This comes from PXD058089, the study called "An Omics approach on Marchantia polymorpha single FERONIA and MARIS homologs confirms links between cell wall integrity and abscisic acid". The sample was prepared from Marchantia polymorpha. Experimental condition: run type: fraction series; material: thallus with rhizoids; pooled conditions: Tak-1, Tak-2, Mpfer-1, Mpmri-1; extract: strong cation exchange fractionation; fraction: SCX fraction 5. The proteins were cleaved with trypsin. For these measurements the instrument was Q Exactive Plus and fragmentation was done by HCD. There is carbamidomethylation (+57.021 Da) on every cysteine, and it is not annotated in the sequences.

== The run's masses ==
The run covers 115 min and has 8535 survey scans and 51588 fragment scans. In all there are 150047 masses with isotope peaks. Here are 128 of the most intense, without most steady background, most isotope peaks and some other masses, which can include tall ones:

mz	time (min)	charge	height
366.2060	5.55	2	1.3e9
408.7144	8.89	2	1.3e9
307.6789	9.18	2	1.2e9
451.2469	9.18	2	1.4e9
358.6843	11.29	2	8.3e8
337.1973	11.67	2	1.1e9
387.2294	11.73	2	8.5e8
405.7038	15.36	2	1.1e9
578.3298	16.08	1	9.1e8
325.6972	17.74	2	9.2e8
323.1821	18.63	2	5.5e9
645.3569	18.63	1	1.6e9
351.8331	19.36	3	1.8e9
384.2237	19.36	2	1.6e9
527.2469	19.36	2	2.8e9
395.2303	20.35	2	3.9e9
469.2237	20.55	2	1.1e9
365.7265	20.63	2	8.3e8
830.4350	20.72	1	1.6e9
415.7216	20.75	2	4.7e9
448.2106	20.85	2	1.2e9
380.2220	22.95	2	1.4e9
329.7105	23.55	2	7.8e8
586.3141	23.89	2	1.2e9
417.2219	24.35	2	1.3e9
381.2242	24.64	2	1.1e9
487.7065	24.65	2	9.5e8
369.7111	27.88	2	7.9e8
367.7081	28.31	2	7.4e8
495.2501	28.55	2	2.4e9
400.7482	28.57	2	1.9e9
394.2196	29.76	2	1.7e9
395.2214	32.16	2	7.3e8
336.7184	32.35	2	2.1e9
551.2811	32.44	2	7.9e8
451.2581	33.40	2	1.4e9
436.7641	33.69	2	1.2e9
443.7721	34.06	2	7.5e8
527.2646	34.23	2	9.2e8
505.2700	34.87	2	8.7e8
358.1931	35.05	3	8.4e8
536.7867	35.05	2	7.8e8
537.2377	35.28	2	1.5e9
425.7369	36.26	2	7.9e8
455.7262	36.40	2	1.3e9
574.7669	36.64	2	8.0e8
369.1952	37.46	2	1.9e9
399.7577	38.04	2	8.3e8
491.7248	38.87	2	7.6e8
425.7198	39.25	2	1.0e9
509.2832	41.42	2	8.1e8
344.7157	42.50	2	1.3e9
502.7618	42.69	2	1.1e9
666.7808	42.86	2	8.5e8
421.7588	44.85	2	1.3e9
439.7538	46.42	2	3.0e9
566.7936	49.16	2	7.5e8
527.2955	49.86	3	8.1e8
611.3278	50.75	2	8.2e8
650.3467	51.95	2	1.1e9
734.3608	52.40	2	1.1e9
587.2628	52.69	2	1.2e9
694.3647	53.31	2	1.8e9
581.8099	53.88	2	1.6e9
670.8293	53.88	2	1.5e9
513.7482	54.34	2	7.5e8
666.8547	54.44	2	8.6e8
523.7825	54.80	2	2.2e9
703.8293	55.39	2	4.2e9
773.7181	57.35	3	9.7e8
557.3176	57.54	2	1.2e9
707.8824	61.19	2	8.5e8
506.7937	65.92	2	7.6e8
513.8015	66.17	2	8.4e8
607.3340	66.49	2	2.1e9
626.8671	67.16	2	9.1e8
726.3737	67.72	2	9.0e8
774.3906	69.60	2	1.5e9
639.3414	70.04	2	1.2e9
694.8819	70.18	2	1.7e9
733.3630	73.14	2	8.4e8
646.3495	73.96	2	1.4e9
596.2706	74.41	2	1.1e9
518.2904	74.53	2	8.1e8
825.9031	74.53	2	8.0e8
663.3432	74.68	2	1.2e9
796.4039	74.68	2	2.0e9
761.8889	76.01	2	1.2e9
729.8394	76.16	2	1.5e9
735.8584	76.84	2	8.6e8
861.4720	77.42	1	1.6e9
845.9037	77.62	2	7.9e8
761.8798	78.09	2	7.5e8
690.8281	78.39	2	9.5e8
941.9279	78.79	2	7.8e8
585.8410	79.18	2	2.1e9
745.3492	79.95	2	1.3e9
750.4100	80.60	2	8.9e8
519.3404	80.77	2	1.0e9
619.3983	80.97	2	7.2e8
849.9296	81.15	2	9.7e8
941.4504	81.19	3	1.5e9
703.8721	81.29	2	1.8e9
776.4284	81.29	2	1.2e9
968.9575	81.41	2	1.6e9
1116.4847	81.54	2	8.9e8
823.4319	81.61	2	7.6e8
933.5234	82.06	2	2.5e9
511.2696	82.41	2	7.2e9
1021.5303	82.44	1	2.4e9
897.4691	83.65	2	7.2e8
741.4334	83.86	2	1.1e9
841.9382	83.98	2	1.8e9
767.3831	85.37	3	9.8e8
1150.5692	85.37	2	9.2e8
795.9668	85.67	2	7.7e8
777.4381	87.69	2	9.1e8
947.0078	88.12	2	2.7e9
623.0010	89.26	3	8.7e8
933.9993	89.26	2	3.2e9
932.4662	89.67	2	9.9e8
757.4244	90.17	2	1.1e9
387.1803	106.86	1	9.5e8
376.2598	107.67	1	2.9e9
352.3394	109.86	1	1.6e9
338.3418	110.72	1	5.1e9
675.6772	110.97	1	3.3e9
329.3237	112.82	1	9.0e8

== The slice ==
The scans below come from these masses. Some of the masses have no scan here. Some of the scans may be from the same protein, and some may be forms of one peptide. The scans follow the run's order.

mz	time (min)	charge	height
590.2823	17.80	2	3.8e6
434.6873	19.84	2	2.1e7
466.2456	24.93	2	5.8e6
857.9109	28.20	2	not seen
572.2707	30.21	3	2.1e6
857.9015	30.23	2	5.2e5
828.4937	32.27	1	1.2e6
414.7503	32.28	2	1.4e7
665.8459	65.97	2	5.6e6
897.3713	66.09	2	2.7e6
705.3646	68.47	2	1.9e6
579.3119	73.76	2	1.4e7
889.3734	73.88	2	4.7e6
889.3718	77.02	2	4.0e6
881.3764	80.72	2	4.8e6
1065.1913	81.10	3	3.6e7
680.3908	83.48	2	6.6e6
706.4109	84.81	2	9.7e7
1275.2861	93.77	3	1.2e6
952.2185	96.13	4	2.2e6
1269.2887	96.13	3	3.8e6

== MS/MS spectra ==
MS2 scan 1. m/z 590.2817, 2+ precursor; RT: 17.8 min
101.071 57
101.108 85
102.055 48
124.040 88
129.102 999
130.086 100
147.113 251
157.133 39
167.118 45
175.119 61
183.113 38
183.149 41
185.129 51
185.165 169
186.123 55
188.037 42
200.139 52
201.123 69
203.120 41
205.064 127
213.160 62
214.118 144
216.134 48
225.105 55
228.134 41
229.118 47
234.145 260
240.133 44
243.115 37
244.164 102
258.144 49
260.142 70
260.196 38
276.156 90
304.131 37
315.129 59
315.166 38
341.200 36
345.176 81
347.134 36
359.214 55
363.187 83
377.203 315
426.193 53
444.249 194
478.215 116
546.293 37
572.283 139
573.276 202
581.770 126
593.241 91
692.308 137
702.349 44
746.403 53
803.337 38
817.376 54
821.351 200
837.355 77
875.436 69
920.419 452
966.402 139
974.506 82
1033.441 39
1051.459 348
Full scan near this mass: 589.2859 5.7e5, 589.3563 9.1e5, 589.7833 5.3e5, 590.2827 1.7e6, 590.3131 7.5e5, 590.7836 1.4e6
Assigned peaks:
147.11  y1 +K
234.15  y2 +S
363.19  y3 +E
478.22  y4 +D
593.24  y5 +D
692.31  y6 +V
821.35  y7 +E
920.42  y8 +V
1051.46  y9 +M
260.14  b2 +KM
359.21  b3 +V
702.35  b6 +EVD
817.38  b7 +D
1033.44  b9 +ES
129.10  y1-H2O
130.09  y1-NH3
216.13  y2-H2O
345.18  y3-H2O
803.34  y7-H2O
243.12  b2-NH3
341.20  b3-H2O
101.11  a1
581.77  prec-NH3²⁺
102.06  imm(E)
Suggested sequence: KMVEVDDESK, secure
Source protein: a variant or close relative of Uncharacterized protein (AXG93_1409s1230, A0A176WKT2)

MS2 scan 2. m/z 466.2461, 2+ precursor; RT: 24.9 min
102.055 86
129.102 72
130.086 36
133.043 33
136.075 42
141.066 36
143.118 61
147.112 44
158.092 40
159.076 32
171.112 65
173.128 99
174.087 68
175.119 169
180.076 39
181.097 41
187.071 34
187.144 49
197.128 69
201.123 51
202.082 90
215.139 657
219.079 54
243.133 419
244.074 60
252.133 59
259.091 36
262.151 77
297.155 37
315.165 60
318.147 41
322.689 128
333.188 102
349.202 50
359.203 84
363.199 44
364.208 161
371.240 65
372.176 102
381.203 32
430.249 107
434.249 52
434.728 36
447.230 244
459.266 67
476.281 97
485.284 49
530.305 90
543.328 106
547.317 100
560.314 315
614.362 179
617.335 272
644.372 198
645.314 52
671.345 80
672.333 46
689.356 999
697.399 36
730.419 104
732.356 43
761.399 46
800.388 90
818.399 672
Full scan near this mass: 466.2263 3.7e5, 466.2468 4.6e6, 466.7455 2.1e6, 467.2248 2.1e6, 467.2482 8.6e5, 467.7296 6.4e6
Assigned peaks:
175.12  y1 +R
333.19  y3 +GT
447.23  y4 +N
560.31  y5 +L
689.36  y6 +E
818.40  y7 +E
243.13  b2 +IE
372.18  b3 +E
158.09  y1-NH3
671.35  y6-H2O
672.33  y6-NH3
800.39  y7-H2O
215.14  a2
141.07  int(GT-H2O)
159.08  int(GT)
259.09  int(EE)
102.06  imm(E)
Suggested sequence: IEELNGTR, secure
Source protein: Vacuolar protein sorting-associated protein 51 homolog (Mp_6g05400, A0AAF6BNS7)

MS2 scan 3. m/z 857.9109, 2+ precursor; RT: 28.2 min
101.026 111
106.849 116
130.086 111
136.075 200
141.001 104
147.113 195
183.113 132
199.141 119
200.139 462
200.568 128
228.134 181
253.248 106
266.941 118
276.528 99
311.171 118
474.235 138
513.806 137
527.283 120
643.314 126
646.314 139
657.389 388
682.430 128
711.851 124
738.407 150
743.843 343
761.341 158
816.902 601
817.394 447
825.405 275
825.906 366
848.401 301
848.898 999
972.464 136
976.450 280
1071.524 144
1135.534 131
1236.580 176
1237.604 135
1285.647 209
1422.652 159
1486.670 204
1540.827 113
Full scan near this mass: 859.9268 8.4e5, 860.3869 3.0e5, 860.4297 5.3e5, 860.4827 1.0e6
Assigned peaks:
147.11  y1 +K
646.31  y6
761.34  y7 +D
1135.53  y10 +VM(ox)K
1236.58  y11 +T
1486.67  y13 +SY
743.84  y13²⁺
228.13  b2 +QV
130.09  y1-NH3
200.14  a2
825.41  prec-CH4SO²⁺
848.40  prec-H2O²⁺
848.90  prec-NH3²⁺
136.08  imm(Y)
825.91  prec-CH4SO²⁺ 13C
Suggested sequence: QVSYTVM(ox)KDDNGNVK isolated at M+1, probable
Source protein: a variant or close relative of Uncharacterized protein (AXG93_1409s1230, A0A176WKT2)

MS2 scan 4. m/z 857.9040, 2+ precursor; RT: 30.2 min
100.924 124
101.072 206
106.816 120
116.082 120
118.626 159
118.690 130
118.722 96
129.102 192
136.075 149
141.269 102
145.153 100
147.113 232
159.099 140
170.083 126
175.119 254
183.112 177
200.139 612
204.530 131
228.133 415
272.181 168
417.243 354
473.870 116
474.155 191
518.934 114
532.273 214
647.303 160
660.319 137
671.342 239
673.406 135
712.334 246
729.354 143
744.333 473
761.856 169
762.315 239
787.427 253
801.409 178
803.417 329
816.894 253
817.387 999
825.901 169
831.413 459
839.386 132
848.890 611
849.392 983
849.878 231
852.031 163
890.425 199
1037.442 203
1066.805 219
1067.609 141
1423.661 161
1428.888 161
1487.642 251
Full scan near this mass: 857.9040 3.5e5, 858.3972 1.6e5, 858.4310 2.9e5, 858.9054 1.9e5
Assigned peaks:
147.11  y1 +K
417.24  y4 +GNV
532.27  y5 +N(deam)
647.30  y6 +D
762.32  y7 +D
890.43  y8 +K
1037.44  y9 +M(ox)
1487.64  y13
744.33  y13²⁺
228.13  b2 +QV
129.10  y1-H2O
1423.66  y13-CH4SO
712.33  y13-CH4SO²⁺
101.07  a1
200.14  a2
825.90  prec-CH4SO²⁺
848.89  prec-H2O²⁺
849.39  prec-NH3²⁺
136.08  imm(Y)
Suggested sequence: QVSYTVM(ox)KDDN(deam)GNVK, secure
Source protein: a variant or close relative of Uncharacterized protein (AXG93_1409s1230, A0A176WKT2)

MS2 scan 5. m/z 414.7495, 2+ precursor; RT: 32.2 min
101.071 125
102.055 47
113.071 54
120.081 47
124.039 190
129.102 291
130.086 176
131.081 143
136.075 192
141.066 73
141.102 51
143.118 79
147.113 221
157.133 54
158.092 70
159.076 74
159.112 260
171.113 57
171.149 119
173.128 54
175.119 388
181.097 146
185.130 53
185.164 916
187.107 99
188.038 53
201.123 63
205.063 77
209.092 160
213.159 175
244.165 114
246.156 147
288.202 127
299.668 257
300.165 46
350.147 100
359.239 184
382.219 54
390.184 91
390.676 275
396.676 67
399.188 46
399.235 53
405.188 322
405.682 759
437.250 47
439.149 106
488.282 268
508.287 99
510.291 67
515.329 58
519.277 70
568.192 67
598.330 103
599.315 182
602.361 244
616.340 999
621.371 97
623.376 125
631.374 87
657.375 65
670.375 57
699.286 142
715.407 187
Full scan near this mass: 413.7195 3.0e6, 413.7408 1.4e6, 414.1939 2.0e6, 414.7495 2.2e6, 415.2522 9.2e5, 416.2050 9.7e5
Assigned peaks:
175.12  y1 +R
246.16  y2 +A
359.24  y3 +L
488.28  y4 +E
616.34  y5 +Q
715.41  y6 +V
213.16  b2 +LV
158.09  y1-NH3
598.33  y5-H2O
599.32  y5-NH3
299.67  y5-H2O²⁺
185.16  a2
101.07  imm(Q)
102.06  imm(E)
Suggested sequence: LVQELAR, secure
Source protein: ArsA/GET3 Anion-transporting ATPase-like domain-containing protein (AXG93_4542s1390, A0A176W0L7)

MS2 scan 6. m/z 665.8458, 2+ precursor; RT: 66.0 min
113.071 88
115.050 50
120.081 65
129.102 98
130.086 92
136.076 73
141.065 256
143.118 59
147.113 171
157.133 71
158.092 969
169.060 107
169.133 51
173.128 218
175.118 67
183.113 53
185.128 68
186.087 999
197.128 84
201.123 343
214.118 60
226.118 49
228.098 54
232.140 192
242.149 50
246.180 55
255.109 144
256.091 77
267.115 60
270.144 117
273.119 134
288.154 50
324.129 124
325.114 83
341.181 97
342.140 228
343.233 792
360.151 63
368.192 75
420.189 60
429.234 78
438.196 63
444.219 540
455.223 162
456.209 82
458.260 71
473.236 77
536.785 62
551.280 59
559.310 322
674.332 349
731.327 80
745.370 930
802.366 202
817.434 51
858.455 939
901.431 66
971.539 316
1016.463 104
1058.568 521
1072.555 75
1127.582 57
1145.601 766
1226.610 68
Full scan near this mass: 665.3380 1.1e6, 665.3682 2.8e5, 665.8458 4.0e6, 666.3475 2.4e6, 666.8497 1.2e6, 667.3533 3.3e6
Assigned peaks:
147.11  y1 +K
246.18  y2 +V
343.23  y3 +P
458.26  y4 +D
559.31  y5 +T
674.33  y6 +D
745.37  y7 +A
858.46  y8 +L
971.54  y9 +L
1058.57  y10 +S
1145.60  y11 +S
186.09  b2 +NA
273.12  b3 +S
360.15  b4 +S
473.24  b5 +L
129.10  y1-H2O
130.09  y1-NH3
1127.58  y11-H2O
169.06  b2-NH3
255.11  b3-H2O
256.09  b3-NH3
342.14  b4-H2O
455.22  b5-H2O
456.21  b5-NH3
158.09  a2
157.13  int(LA-CO)
169.13  int(PV-CO)
173.13  int(SL-CO)
183.11  int(SL-H2O)
185.13  int(LA)
197.13  int(PV)
201.12  int(SL)
270.14  int(SSL-H2O)
288.15  int(SSL)
Suggested sequence: NASSLLADTDPVK, secure
Source protein: Uncharacterized protein (AXG93_4620s1150, A0A176VY70)

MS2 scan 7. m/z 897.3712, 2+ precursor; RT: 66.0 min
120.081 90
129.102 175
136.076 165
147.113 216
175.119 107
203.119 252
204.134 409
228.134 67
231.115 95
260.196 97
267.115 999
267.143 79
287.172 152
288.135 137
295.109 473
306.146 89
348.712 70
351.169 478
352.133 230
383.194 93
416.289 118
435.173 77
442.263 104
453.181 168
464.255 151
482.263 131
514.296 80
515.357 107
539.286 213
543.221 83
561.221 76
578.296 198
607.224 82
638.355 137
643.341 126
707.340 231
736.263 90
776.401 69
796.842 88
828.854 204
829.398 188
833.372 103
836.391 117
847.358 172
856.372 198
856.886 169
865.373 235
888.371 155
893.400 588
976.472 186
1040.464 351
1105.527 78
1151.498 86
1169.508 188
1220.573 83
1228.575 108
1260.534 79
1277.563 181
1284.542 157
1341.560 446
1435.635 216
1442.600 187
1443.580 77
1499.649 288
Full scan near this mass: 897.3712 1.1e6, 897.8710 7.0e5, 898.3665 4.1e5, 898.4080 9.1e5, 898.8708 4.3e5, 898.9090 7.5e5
Assigned peaks:
147.11  y1 +K
204.13  y2 +G
351.17  y3 +M(ox)
464.26  y4 +I
578.30  y5 +N
707.34  y6 +E
836.39  y7 +E
893.40  y8 +G
1040.46  y9 +F
1169.51  y10 +E
1284.54  y11 +D
1341.56  y12 +G
1442.60  y13 +T
1499.65  y14 +G
295.11  b2 +M(ox)F
352.13  b3 +G
453.18  b4 +T
1443.58  b13
129.10  y1-H2O
287.17  y3-CH4SO
514.30  y5-CH4SO
643.34  y6-CH4SO
976.47  y9-CH4SO
1151.50  y10-H2O
1277.56  y12-CH4SO
1435.64  y14-CH4SO
231.12  b2-CH4SO
288.14  b3-CH4SO
435.17  b4-H2O
607.22  b6-H2O
736.26  b7-H2O
267.12  a2
865.37  prec-CH4SO²⁺
888.37  prec-H2O²⁺
228.13  int(NI)
306.15  int(FGT)
120.08  imm(F)
Suggested sequence: M(ox)FGTGDEFGEENIM(ox)GK, secure
Source protein: ArsA/GET3 Anion-transporting ATPase-like domain-containing protein (AXG93_4542s1390, A0A176W0L7)

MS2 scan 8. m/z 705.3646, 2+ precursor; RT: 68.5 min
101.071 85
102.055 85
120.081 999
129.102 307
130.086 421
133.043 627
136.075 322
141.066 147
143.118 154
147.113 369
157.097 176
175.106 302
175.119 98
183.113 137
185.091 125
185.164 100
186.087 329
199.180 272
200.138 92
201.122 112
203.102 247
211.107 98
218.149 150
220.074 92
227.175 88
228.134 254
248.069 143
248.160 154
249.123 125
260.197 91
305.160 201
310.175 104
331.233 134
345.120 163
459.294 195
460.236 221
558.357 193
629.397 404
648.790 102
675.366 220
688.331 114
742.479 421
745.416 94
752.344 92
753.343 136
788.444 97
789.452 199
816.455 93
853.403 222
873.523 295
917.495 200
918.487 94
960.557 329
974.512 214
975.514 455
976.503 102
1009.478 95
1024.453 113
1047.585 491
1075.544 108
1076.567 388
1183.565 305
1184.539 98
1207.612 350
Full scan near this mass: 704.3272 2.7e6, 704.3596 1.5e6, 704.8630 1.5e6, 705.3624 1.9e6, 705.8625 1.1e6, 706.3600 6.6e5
Assigned peaks:
147.11  y1 +K
218.15  y2 +A
331.23  y3 +L
459.29  y4 +Q
558.36  y5 +V
629.40  y6 +A
742.48  y7 +L
873.52  y8 +M
960.56  y9 +S
1047.59  y10 +S
1207.61  y11 +C
203.10  b2 +TT
129.10  y1-H2O
130.09  y1-NH3
200.14  y2-H2O
201.12  y2-NH3
185.09  b2-H2O
345.12  b3-H2O
175.11  a2
101.07  imm(Q)
133.04  imm(C(cam))
Suggested sequence: TTCSSMLAVQLAK, probable
Source protein: ArsA/GET3 Anion-transporting ATPase-like domain-containing protein (AXG93_4542s1390, A0A176W0L7)

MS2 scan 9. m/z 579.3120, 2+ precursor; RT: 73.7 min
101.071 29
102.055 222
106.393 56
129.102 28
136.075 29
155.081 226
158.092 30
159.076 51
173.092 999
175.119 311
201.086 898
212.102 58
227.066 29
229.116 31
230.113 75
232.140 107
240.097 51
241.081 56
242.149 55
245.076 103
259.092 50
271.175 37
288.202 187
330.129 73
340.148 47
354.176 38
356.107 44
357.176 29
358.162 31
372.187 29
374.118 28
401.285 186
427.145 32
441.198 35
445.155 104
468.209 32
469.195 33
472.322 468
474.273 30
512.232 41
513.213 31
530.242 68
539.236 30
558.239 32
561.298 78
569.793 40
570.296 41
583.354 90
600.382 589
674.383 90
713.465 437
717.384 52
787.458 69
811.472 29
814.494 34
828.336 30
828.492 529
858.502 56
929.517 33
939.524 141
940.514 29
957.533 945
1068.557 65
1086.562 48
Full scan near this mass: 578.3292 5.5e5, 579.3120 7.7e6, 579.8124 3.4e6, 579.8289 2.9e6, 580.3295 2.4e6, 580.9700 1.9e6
Assigned peaks:
175.12  y1 +R
288.20  y2 +I
401.29  y3 +L
472.32  y4 +A
600.38  y5 +Q
713.47  y6 +L
828.49  y7 +D
957.53  y8 +E
201.09  b2 +AE
330.13  b3 +E
445.16  b4 +D
558.24  b5 +L
158.09  y1-NH3
271.18  y2-NH3
583.35  y5-NH3
811.47  y7-NH3
939.52  y8-H2O
940.51  y8-NH3
1068.56  y9-H2O
427.15  b4-H2O
173.09  a2
530.24  a5
227.07  int(ED-H2O)
229.12  int(DL)
241.08  int(EE-H2O)
242.15  int(LQ)
245.08  int(ED)
259.09  int(EE)
340.15  int(EDL-H2O)
356.11  int(EED-H2O)
357.18  int(DLQ)
358.16  int(EDL)
374.12  int(EED)
101.07  imm(Q)
102.06  imm(E)
Suggested sequence: AEEDLQALIR, secure
Source protein: Uncharacterized protein (AXG93_4620s1150, A0A176VY70)

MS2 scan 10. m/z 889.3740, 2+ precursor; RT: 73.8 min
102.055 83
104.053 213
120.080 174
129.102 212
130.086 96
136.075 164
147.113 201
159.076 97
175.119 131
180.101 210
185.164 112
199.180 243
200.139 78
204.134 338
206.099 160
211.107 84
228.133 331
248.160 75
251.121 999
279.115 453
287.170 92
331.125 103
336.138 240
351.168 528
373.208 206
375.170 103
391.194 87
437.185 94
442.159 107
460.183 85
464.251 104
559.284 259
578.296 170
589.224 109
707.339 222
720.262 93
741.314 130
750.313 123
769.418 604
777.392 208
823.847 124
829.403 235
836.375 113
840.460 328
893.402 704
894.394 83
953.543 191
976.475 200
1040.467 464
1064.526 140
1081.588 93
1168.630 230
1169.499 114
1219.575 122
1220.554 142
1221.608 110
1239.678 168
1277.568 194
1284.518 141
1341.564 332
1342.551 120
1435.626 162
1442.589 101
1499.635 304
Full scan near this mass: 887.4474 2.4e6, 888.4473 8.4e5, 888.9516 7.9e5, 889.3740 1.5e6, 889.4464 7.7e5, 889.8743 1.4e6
Relative to scan 7, the neutral mass is about 15.99 Da lighter. Recurring here: scan 7's y7, y8, y9, y10, y11, y12, y13 and y14. Shifted by that mass: scan 7's b2 to 279.12, b3 to 336.14, b4 to 437.19.
Assigned peaks:
147.11  y1 +K
204.13  y2 +G
351.17  y3 +M(ox)
464.25  y4 +I
578.30  y5 +N
707.34  y6 +E
836.38  y7 +E
893.40  y8 +G
1040.47  y9 +F
1169.50  y10 +E
1284.52  y11 +D
1341.56  y12 +G
1442.59  y13 +T
1499.64  y14 +G
750.31  y14²⁺
823.85  y15²⁺ +F
279.12  b2 +MF
336.14  b3 +G
437.19  b4 +T
129.10  y1-H2O
130.09  y1-NH3
287.17  y3-CH4SO
829.40  y8-CH4SO
976.48  y9-CH4SO
1277.57  y12-CH4SO
1435.63  y14-CH4SO
741.31  y14-H2O²⁺
720.26  b7-H2O
251.12  a2
159.08  int(GT)
200.14  int(NI-CO)
228.13  int(NI)
331.13  int(GTGD)
375.17  int(NIM(ox))
102.06  imm(E)
104.05  imm(M)
120.08  imm(F)
Suggested sequence: MFGTGDEFGEENIM(ox)GK, secure
Source protein: ArsA/GET3 Anion-transporting ATPase-like domain-containing protein (AXG93_4542s1390, A0A176W0L7)

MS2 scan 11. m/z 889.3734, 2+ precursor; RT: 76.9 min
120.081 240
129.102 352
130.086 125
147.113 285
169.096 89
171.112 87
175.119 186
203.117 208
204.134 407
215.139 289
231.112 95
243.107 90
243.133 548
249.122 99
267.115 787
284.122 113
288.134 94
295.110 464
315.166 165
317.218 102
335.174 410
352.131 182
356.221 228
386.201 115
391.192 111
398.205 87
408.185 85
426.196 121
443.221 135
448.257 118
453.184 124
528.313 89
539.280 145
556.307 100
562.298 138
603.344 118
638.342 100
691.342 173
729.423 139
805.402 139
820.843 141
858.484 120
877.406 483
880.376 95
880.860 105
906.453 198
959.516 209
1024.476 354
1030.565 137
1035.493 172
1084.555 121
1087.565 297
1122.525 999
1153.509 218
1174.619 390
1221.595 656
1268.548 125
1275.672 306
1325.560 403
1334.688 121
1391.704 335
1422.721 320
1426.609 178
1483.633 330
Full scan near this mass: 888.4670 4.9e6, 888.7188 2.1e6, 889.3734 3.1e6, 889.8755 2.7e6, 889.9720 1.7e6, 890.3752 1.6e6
Relative to scan 7, this peptide measures about 16.00 Da lighter. Recurring here: that scan's b2, b3, b4, y1 and y2. Shifted by that mass: that scan's y3 to 335.17, y4 to 448.26, y5 to 562.30, y6 to 691.34, y8 to 877.41.
Assigned peaks:
147.11  y1 +K
204.13  y2 +G
335.17  y3 +M
448.26  y4 +I
562.30  y5 +N
691.34  y6 +E
877.41  y8 +GE
1024.48  y9 +F
1153.51  y10 +E
1268.55  y11 +D
1325.56  y12 +G
1426.61  y13 +T
1483.63  y14 +G
295.11  b2 +M(ox)F
352.13  b3 +G
453.18  b4 +T
129.10  y1-H2O
130.09  y1-NH3
231.11  b2-CH4SO
288.13  b3-CH4SO
267.12  a2
880.86  prec-NH3²⁺
120.08  imm(F)
Suggested sequence: M(ox)FGTGDEFGEENIMGK, secure
Source protein: ArsA/GET3 Anion-transporting ATPase-like domain-containing protein (AXG93_4542s1390, A0A176W0L7)
Further peaks fit a co-eluting peptide: EIIFTSGATEANNIAVK/2 at m/z 889.47, with b2 243.13, y3 317.22, y7 729.42, y9 959.52, y11 1087.57, y14 1422.72

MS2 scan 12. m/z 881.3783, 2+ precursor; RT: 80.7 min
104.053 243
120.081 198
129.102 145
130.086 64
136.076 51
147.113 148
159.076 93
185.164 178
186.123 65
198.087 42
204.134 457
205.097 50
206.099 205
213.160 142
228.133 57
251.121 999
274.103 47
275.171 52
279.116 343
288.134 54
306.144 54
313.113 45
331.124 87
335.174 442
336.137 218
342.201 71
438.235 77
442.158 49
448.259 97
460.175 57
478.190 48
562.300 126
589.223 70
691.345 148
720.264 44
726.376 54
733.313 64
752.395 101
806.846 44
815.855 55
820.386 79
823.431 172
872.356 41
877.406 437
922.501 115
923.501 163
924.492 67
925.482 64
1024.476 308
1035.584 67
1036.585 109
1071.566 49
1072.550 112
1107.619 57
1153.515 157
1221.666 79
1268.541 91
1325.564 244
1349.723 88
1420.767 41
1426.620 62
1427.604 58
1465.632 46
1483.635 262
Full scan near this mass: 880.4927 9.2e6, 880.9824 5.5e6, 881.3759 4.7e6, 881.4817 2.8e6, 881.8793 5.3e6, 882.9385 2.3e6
Relative to scan 11, this peptide measures about 15.99 Da lighter. Shared peaks include that scan's y6, y8, y9, y10, y11, y12, y13 and y14. Shifted by that mass: that scan's b2 to 279.12, b3 to 336.14.
Assigned peaks:
147.11  y1 +K
204.13  y2 +G
335.17  y3 +M
448.26  y4 +I
562.30  y5 +N
691.35  y6 +E
820.39  y7 +E
877.41  y8 +G
1024.48  y9 +F
1153.52  y10 +E
1268.54  y11 +D
1325.56  y12 +G
1426.62  y13 +T
1483.64  y14 +G
815.86  y15²⁺ +F
279.12  b2 +MF
336.14  b3 +G
129.10  y1-H2O
130.09  y1-NH3
186.12  y2-H2O
1465.63  y14-H2O
733.31  y14-H2O²⁺
806.85  y15-H2O²⁺
720.26  b7-H2O
251.12  a2
159.08  int(GT)
205.10  int(FG)
228.13  int(NI)
274.10  int(TGD)
288.13  int(FGT-H2O)
306.14  int(FGT)
331.12  int(GTGD)
104.05  imm(M)
120.08  imm(F)
Suggested sequence: MFGTGDEFGEENIMGK, secure
Source protein: ArsA/GET3 Anion-transporting ATPase-like domain-containing protein (AXG93_4542s1390, A0A176W0L7)

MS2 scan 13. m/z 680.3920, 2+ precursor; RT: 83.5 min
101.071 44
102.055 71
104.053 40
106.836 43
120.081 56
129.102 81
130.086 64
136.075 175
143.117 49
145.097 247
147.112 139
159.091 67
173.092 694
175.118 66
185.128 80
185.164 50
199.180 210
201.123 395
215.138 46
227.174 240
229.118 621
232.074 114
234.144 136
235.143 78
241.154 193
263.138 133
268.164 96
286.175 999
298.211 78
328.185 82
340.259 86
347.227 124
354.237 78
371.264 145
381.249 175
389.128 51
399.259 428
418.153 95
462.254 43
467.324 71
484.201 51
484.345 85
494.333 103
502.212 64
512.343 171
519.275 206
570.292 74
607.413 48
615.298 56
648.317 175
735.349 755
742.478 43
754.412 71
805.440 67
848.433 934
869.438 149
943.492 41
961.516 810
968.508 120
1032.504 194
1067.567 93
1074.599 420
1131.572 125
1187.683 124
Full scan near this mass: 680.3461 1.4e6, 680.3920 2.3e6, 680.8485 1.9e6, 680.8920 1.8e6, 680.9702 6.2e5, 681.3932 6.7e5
Assigned peaks:
147.11  y1 +K
234.14  y2 +S
347.23  y3 +L
462.25  y4 +D
519.28  y5 +G
648.32  y6 +E
735.35  y7 +S
848.43  y8 +L
961.52  y9 +L
1074.60  y10 +L
1187.68  y11 +L
173.09  b2 +TA
286.18  b3 +L
399.26  b4 +L
512.34  b5 +L
129.10  y1-H2O
130.09  y1-NH3
268.16  b3-H2O
381.25  b4-H2O
494.33  b5-H2O
607.41  b6-H2O
145.10  a2
371.26  a4
484.35  a5
185.13  int(AL)
199.18  int(LL-CO)
201.12  int(LS)
227.17  int(LL)
298.21  int(ALL)
340.26  int(LLL)
389.13  int(SEGD)
102.06  imm(E)
Suggested sequence: TALLLLSEGDLSK, secure
Source protein: Uncharacterized protein (AXG93_4620s1150, A0A176VY70)
Further peaks fit a co-eluting peptide: VEVYDAIM(ox)YLK/2 at m/z 680.35, with b2 229.12, b3 328.19, y4 570.29, y6 754.41, y7 869.44, y8 1032.50, y9 1131.57

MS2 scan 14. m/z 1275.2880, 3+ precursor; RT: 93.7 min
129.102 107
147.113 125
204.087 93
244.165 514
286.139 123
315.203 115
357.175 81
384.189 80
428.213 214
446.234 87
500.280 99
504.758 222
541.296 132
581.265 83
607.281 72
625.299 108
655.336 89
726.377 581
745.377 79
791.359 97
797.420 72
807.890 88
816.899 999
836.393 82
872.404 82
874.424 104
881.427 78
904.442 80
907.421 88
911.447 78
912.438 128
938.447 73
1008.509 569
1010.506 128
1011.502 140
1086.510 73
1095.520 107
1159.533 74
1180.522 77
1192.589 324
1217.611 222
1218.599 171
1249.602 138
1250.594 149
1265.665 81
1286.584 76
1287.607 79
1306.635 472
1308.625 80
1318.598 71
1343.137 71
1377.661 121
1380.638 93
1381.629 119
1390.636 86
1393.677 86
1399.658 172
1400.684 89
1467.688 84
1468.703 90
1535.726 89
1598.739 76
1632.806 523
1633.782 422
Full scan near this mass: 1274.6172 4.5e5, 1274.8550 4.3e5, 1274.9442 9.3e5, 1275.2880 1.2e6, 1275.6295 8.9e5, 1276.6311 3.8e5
Assigned peaks:
147.11  y1 +K
244.17  y2 +P
315.20  y3 +A
500.28  y6 +GGA
726.38  y8 +PE
797.42  y9 +A
911.45  y11 +GG
1008.51  y12 +P
504.76  y12²⁺
1192.59  y14 +PS
1249.60  y15 +G
1306.64  y16 +G
1377.66  y17 +A
1535.73  y19 +GT
1632.81  y20 +P
816.90  y20²⁺
286.14  b3 +DGI
357.18  b4 +A
428.21  b5 +A
541.30  b6 +L
655.34  b7 +N
912.44  b9 +QE
1011.50  b10 +V
1286.58  b12 +M(ox)Q
129.10  y1-H2O
807.89  y20-H2O²⁺
872.40  y21-NH3²⁺
384.19  int(QPGT)
Suggested sequence: DGIAALNQEVM(ox)QLGQSLYNQPGTAGGPSPGGAPEGGAAPK isolated at M+2, probable / DGIAALNQEVM(ox)QLGQSLYN(deam)QPGTAGGPSPGGAPEGGAAPK isolated at M+1, outside chance
The extra dalton could be deamidation or an isotope peak.
Source protein: a variant or close relative of Uncharacterized protein (AXG93_1409s1230, A0A176WKT2)

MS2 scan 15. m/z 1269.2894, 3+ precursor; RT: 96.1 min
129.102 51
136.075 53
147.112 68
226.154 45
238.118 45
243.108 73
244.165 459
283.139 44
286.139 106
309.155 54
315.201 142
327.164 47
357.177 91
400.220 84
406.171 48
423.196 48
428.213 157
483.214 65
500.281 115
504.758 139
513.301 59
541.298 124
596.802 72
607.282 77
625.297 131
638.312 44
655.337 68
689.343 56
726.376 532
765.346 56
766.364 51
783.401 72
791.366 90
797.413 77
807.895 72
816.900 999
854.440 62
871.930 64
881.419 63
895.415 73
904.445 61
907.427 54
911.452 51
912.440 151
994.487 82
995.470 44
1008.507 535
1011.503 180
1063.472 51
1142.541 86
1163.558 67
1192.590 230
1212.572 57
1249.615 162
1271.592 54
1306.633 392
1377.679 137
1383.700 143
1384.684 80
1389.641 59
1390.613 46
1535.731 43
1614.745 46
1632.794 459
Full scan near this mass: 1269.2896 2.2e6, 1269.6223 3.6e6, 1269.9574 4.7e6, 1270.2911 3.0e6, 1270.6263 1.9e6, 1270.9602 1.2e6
Assigned peaks:
147.11  y1 +K
244.17  y2 +P
315.20  y3 +A
500.28  y6 +GGA
726.38  y8 +PE
797.41  y9 +A
854.44  y10 +G
911.45  y11 +G
1008.51  y12 +P
504.76  y12²⁺
1192.59  y14 +PS
596.80  y14²⁺
1249.62  y15 +G
1306.63  y16 +G
1377.68  y17 +A
689.34  y17²⁺
1535.73  y19 +GT
1632.79  y20 +P
816.90  y20²⁺
286.14  b3 +DGI
357.18  b4 +A
428.21  b5 +A
541.30  b6 +L
655.34  b7 +N
783.40  b8 +Q
912.44  b9 +E
1011.50  b10 +V
1142.54  b11 +M
1383.70  b13 +QL
129.10  y1-H2O
226.15  y2-H2O
807.90  y20-H2O²⁺
871.93  y21-H2O²⁺
1389.64  y30-NH3²⁺
638.31  b7-NH3
766.36  b8-NH3
895.42  b9-NH3
994.49  b10-NH3
400.22  a5
513.30  a6
243.11  int(NQ)
283.14  int(QPG)
327.16  int(PGTA)
406.17  int(YNQ)
136.08  imm(Y)
Suggested sequence: DGIAALNQEVMQLGQSLYNQPGTAGGPSPGGAPEGGAAPK, secure
Source protein: a variant or close relative of Uncharacterized protein (AXG93_1409s1230, A0A176WKT2)

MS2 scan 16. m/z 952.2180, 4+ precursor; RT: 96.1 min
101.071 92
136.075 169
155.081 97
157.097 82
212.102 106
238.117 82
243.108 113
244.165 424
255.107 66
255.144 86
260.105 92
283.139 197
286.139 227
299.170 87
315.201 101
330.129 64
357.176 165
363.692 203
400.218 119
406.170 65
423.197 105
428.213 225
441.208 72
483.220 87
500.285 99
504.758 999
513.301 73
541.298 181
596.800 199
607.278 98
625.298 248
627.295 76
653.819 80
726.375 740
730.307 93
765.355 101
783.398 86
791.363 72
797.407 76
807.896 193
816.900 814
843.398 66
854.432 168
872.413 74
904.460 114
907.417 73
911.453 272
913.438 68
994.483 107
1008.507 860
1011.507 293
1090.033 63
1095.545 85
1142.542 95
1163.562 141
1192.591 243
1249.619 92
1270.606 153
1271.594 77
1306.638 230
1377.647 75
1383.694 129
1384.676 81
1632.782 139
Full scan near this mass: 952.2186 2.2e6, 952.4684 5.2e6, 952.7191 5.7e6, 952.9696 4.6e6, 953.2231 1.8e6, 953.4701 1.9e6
The same neutral mass as scan 15, in a different charge state and at about the same time. Shared peaks include that scan's y12, y12²⁺, y14, y14²⁺, y15, y16, y20 and y20²⁺.
Assigned peaks:
244.17  y2 +PK
315.20  y3 +A
500.29  y6 +GGA
726.38  y8 +PE
363.69  y8²⁺
797.41  y9 +A
854.43  y10 +G
911.45  y11 +G
1008.51  y12 +P
504.76  y12²⁺
1095.55  y13 +S
1192.59  y14 +P
596.80  y14²⁺
1249.62  y15 +G
1306.64  y16 +G
653.82  y16²⁺
1632.78  y20
816.90  y20²⁺
286.14  b3 +DGI
357.18  b4 +A
428.21  b5 +A
541.30  b6 +L
783.40  b8 +NQ
1011.51  b10 +EV
1142.54  b11 +M
1270.61  b12 +Q
1383.69  b13 +L
807.90  y20-H2O²⁺
872.41  y21-NH3²⁺
994.48  b10-NH3
400.22  a5
513.30  a6
155.08  int(PG)
212.10  int(GGP)
243.11  int(NQ)
260.11  int(MQ)
283.14  int(QPG)
299.17  int(ALN)
406.17  int(YNQ)
441.21  int(PGTAGG)
483.22  int(PEGGAA)
101.07  imm(Q)
136.08  imm(Y)
Suggested sequence: DGIAALNQEVMQLGQSLYNQPGTAGGPSPGGAPEGGAAPK, secure
Source protein: a variant or close relative of Uncharacterized protein (AXG93_1409s1230, A0A176WKT2)

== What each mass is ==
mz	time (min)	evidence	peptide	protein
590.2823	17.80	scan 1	KMVEVDDESK	a variant or close relative of Uncharacterized protein (A0A176WKT2)
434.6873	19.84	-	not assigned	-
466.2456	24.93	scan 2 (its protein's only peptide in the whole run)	IEELNGTR	Vacuolar protein sorting-associated protein 51 homolog (A0AAF6BNS7) (rests on one peptide)
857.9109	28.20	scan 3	QVSYTVM(ox)KDDNGNVK isolated at M+1	a variant or close relative of Uncharacterized protein (A0A176WKT2)
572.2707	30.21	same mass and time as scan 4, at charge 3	QVSYTVM(ox)KDDN(deam)GNVK	a variant or close relative of Uncharacterized protein (A0A176WKT2)
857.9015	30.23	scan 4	QVSYTVM(ox)KDDN(deam)GNVK	a variant or close relative of Uncharacterized protein (A0A176WKT2)
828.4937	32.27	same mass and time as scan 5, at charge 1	LVQELAR	ArsA/GET3 Anion-transporting ATPase-like domain-containing protein (A0A176W0L7)
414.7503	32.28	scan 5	LVQELAR	ArsA/GET3 Anion-transporting ATPase-like domain-containing protein (A0A176W0L7)
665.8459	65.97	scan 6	NASSLLADTDPVK	Uncharacterized protein (A0A176VY70)
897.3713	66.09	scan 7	M(ox)FGTGDEFGEENIM(ox)GK	ArsA/GET3 Anion-transporting ATPase-like domain-containing protein (A0A176W0L7)
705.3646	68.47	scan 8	TTCSSMLAVQLAK	ArsA/GET3 Anion-transporting ATPase-like domain-containing protein (A0A176W0L7)
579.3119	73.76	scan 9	AEEDLQALIR	Uncharacterized protein (A0A176VY70)
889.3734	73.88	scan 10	MFGTGDEFGEENIM(ox)GK	ArsA/GET3 Anion-transporting ATPase-like domain-containing protein (A0A176W0L7)
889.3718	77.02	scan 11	M(ox)FGTGDEFGEENIMGK	ArsA/GET3 Anion-transporting ATPase-like domain-containing protein (A0A176W0L7)
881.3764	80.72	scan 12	MFGTGDEFGEENIMGK	ArsA/GET3 Anion-transporting ATPase-like domain-containing protein (A0A176W0L7)
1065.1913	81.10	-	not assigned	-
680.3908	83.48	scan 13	TALLLLSEGDLSK	Uncharacterized protein (A0A176VY70)
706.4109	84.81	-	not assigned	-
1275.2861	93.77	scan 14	DGIAALNQEVM(ox)QLGQSLYNQPGTAGGPSPGGAPEGGAAPK isolated at M+2	a variant or close relative of Uncharacterized protein (A0A176WKT2)
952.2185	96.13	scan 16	DGIAALNQEVMQLGQSLYNQPGTAGGPSPGGAPEGGAAPK	a variant or close relative of Uncharacterized protein (A0A176WKT2)
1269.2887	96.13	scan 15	DGIAALNQEVMQLGQSLYNQPGTAGGPSPGGAPEGGAAPK	a variant or close relative of Uncharacterized protein (A0A176WKT2)

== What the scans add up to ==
- Scans 1, 3, 4, 14, 15 and 16: 3 peptides of Uncharacterized protein (AXG93_1409s1230, A0A176WKT2) or of its close relatives.
- Scans 5, 7, 8, 10, 11 and 12: 3 peptides of ArsA/GET3 Anion-transporting ATPase-like domain-containing protein (AXG93_4542s1390, A0A176W0L7). These scans cover residues 39-51, 187-202 and 242-248 of its 370 residues.
- Scans 6, 9 and 13: 3 peptides of Uncharacterized protein (AXG93_4620s1150, A0A176VY70). These scans cover residues 114-126, 171-183 and 186-195 of its 247 residues.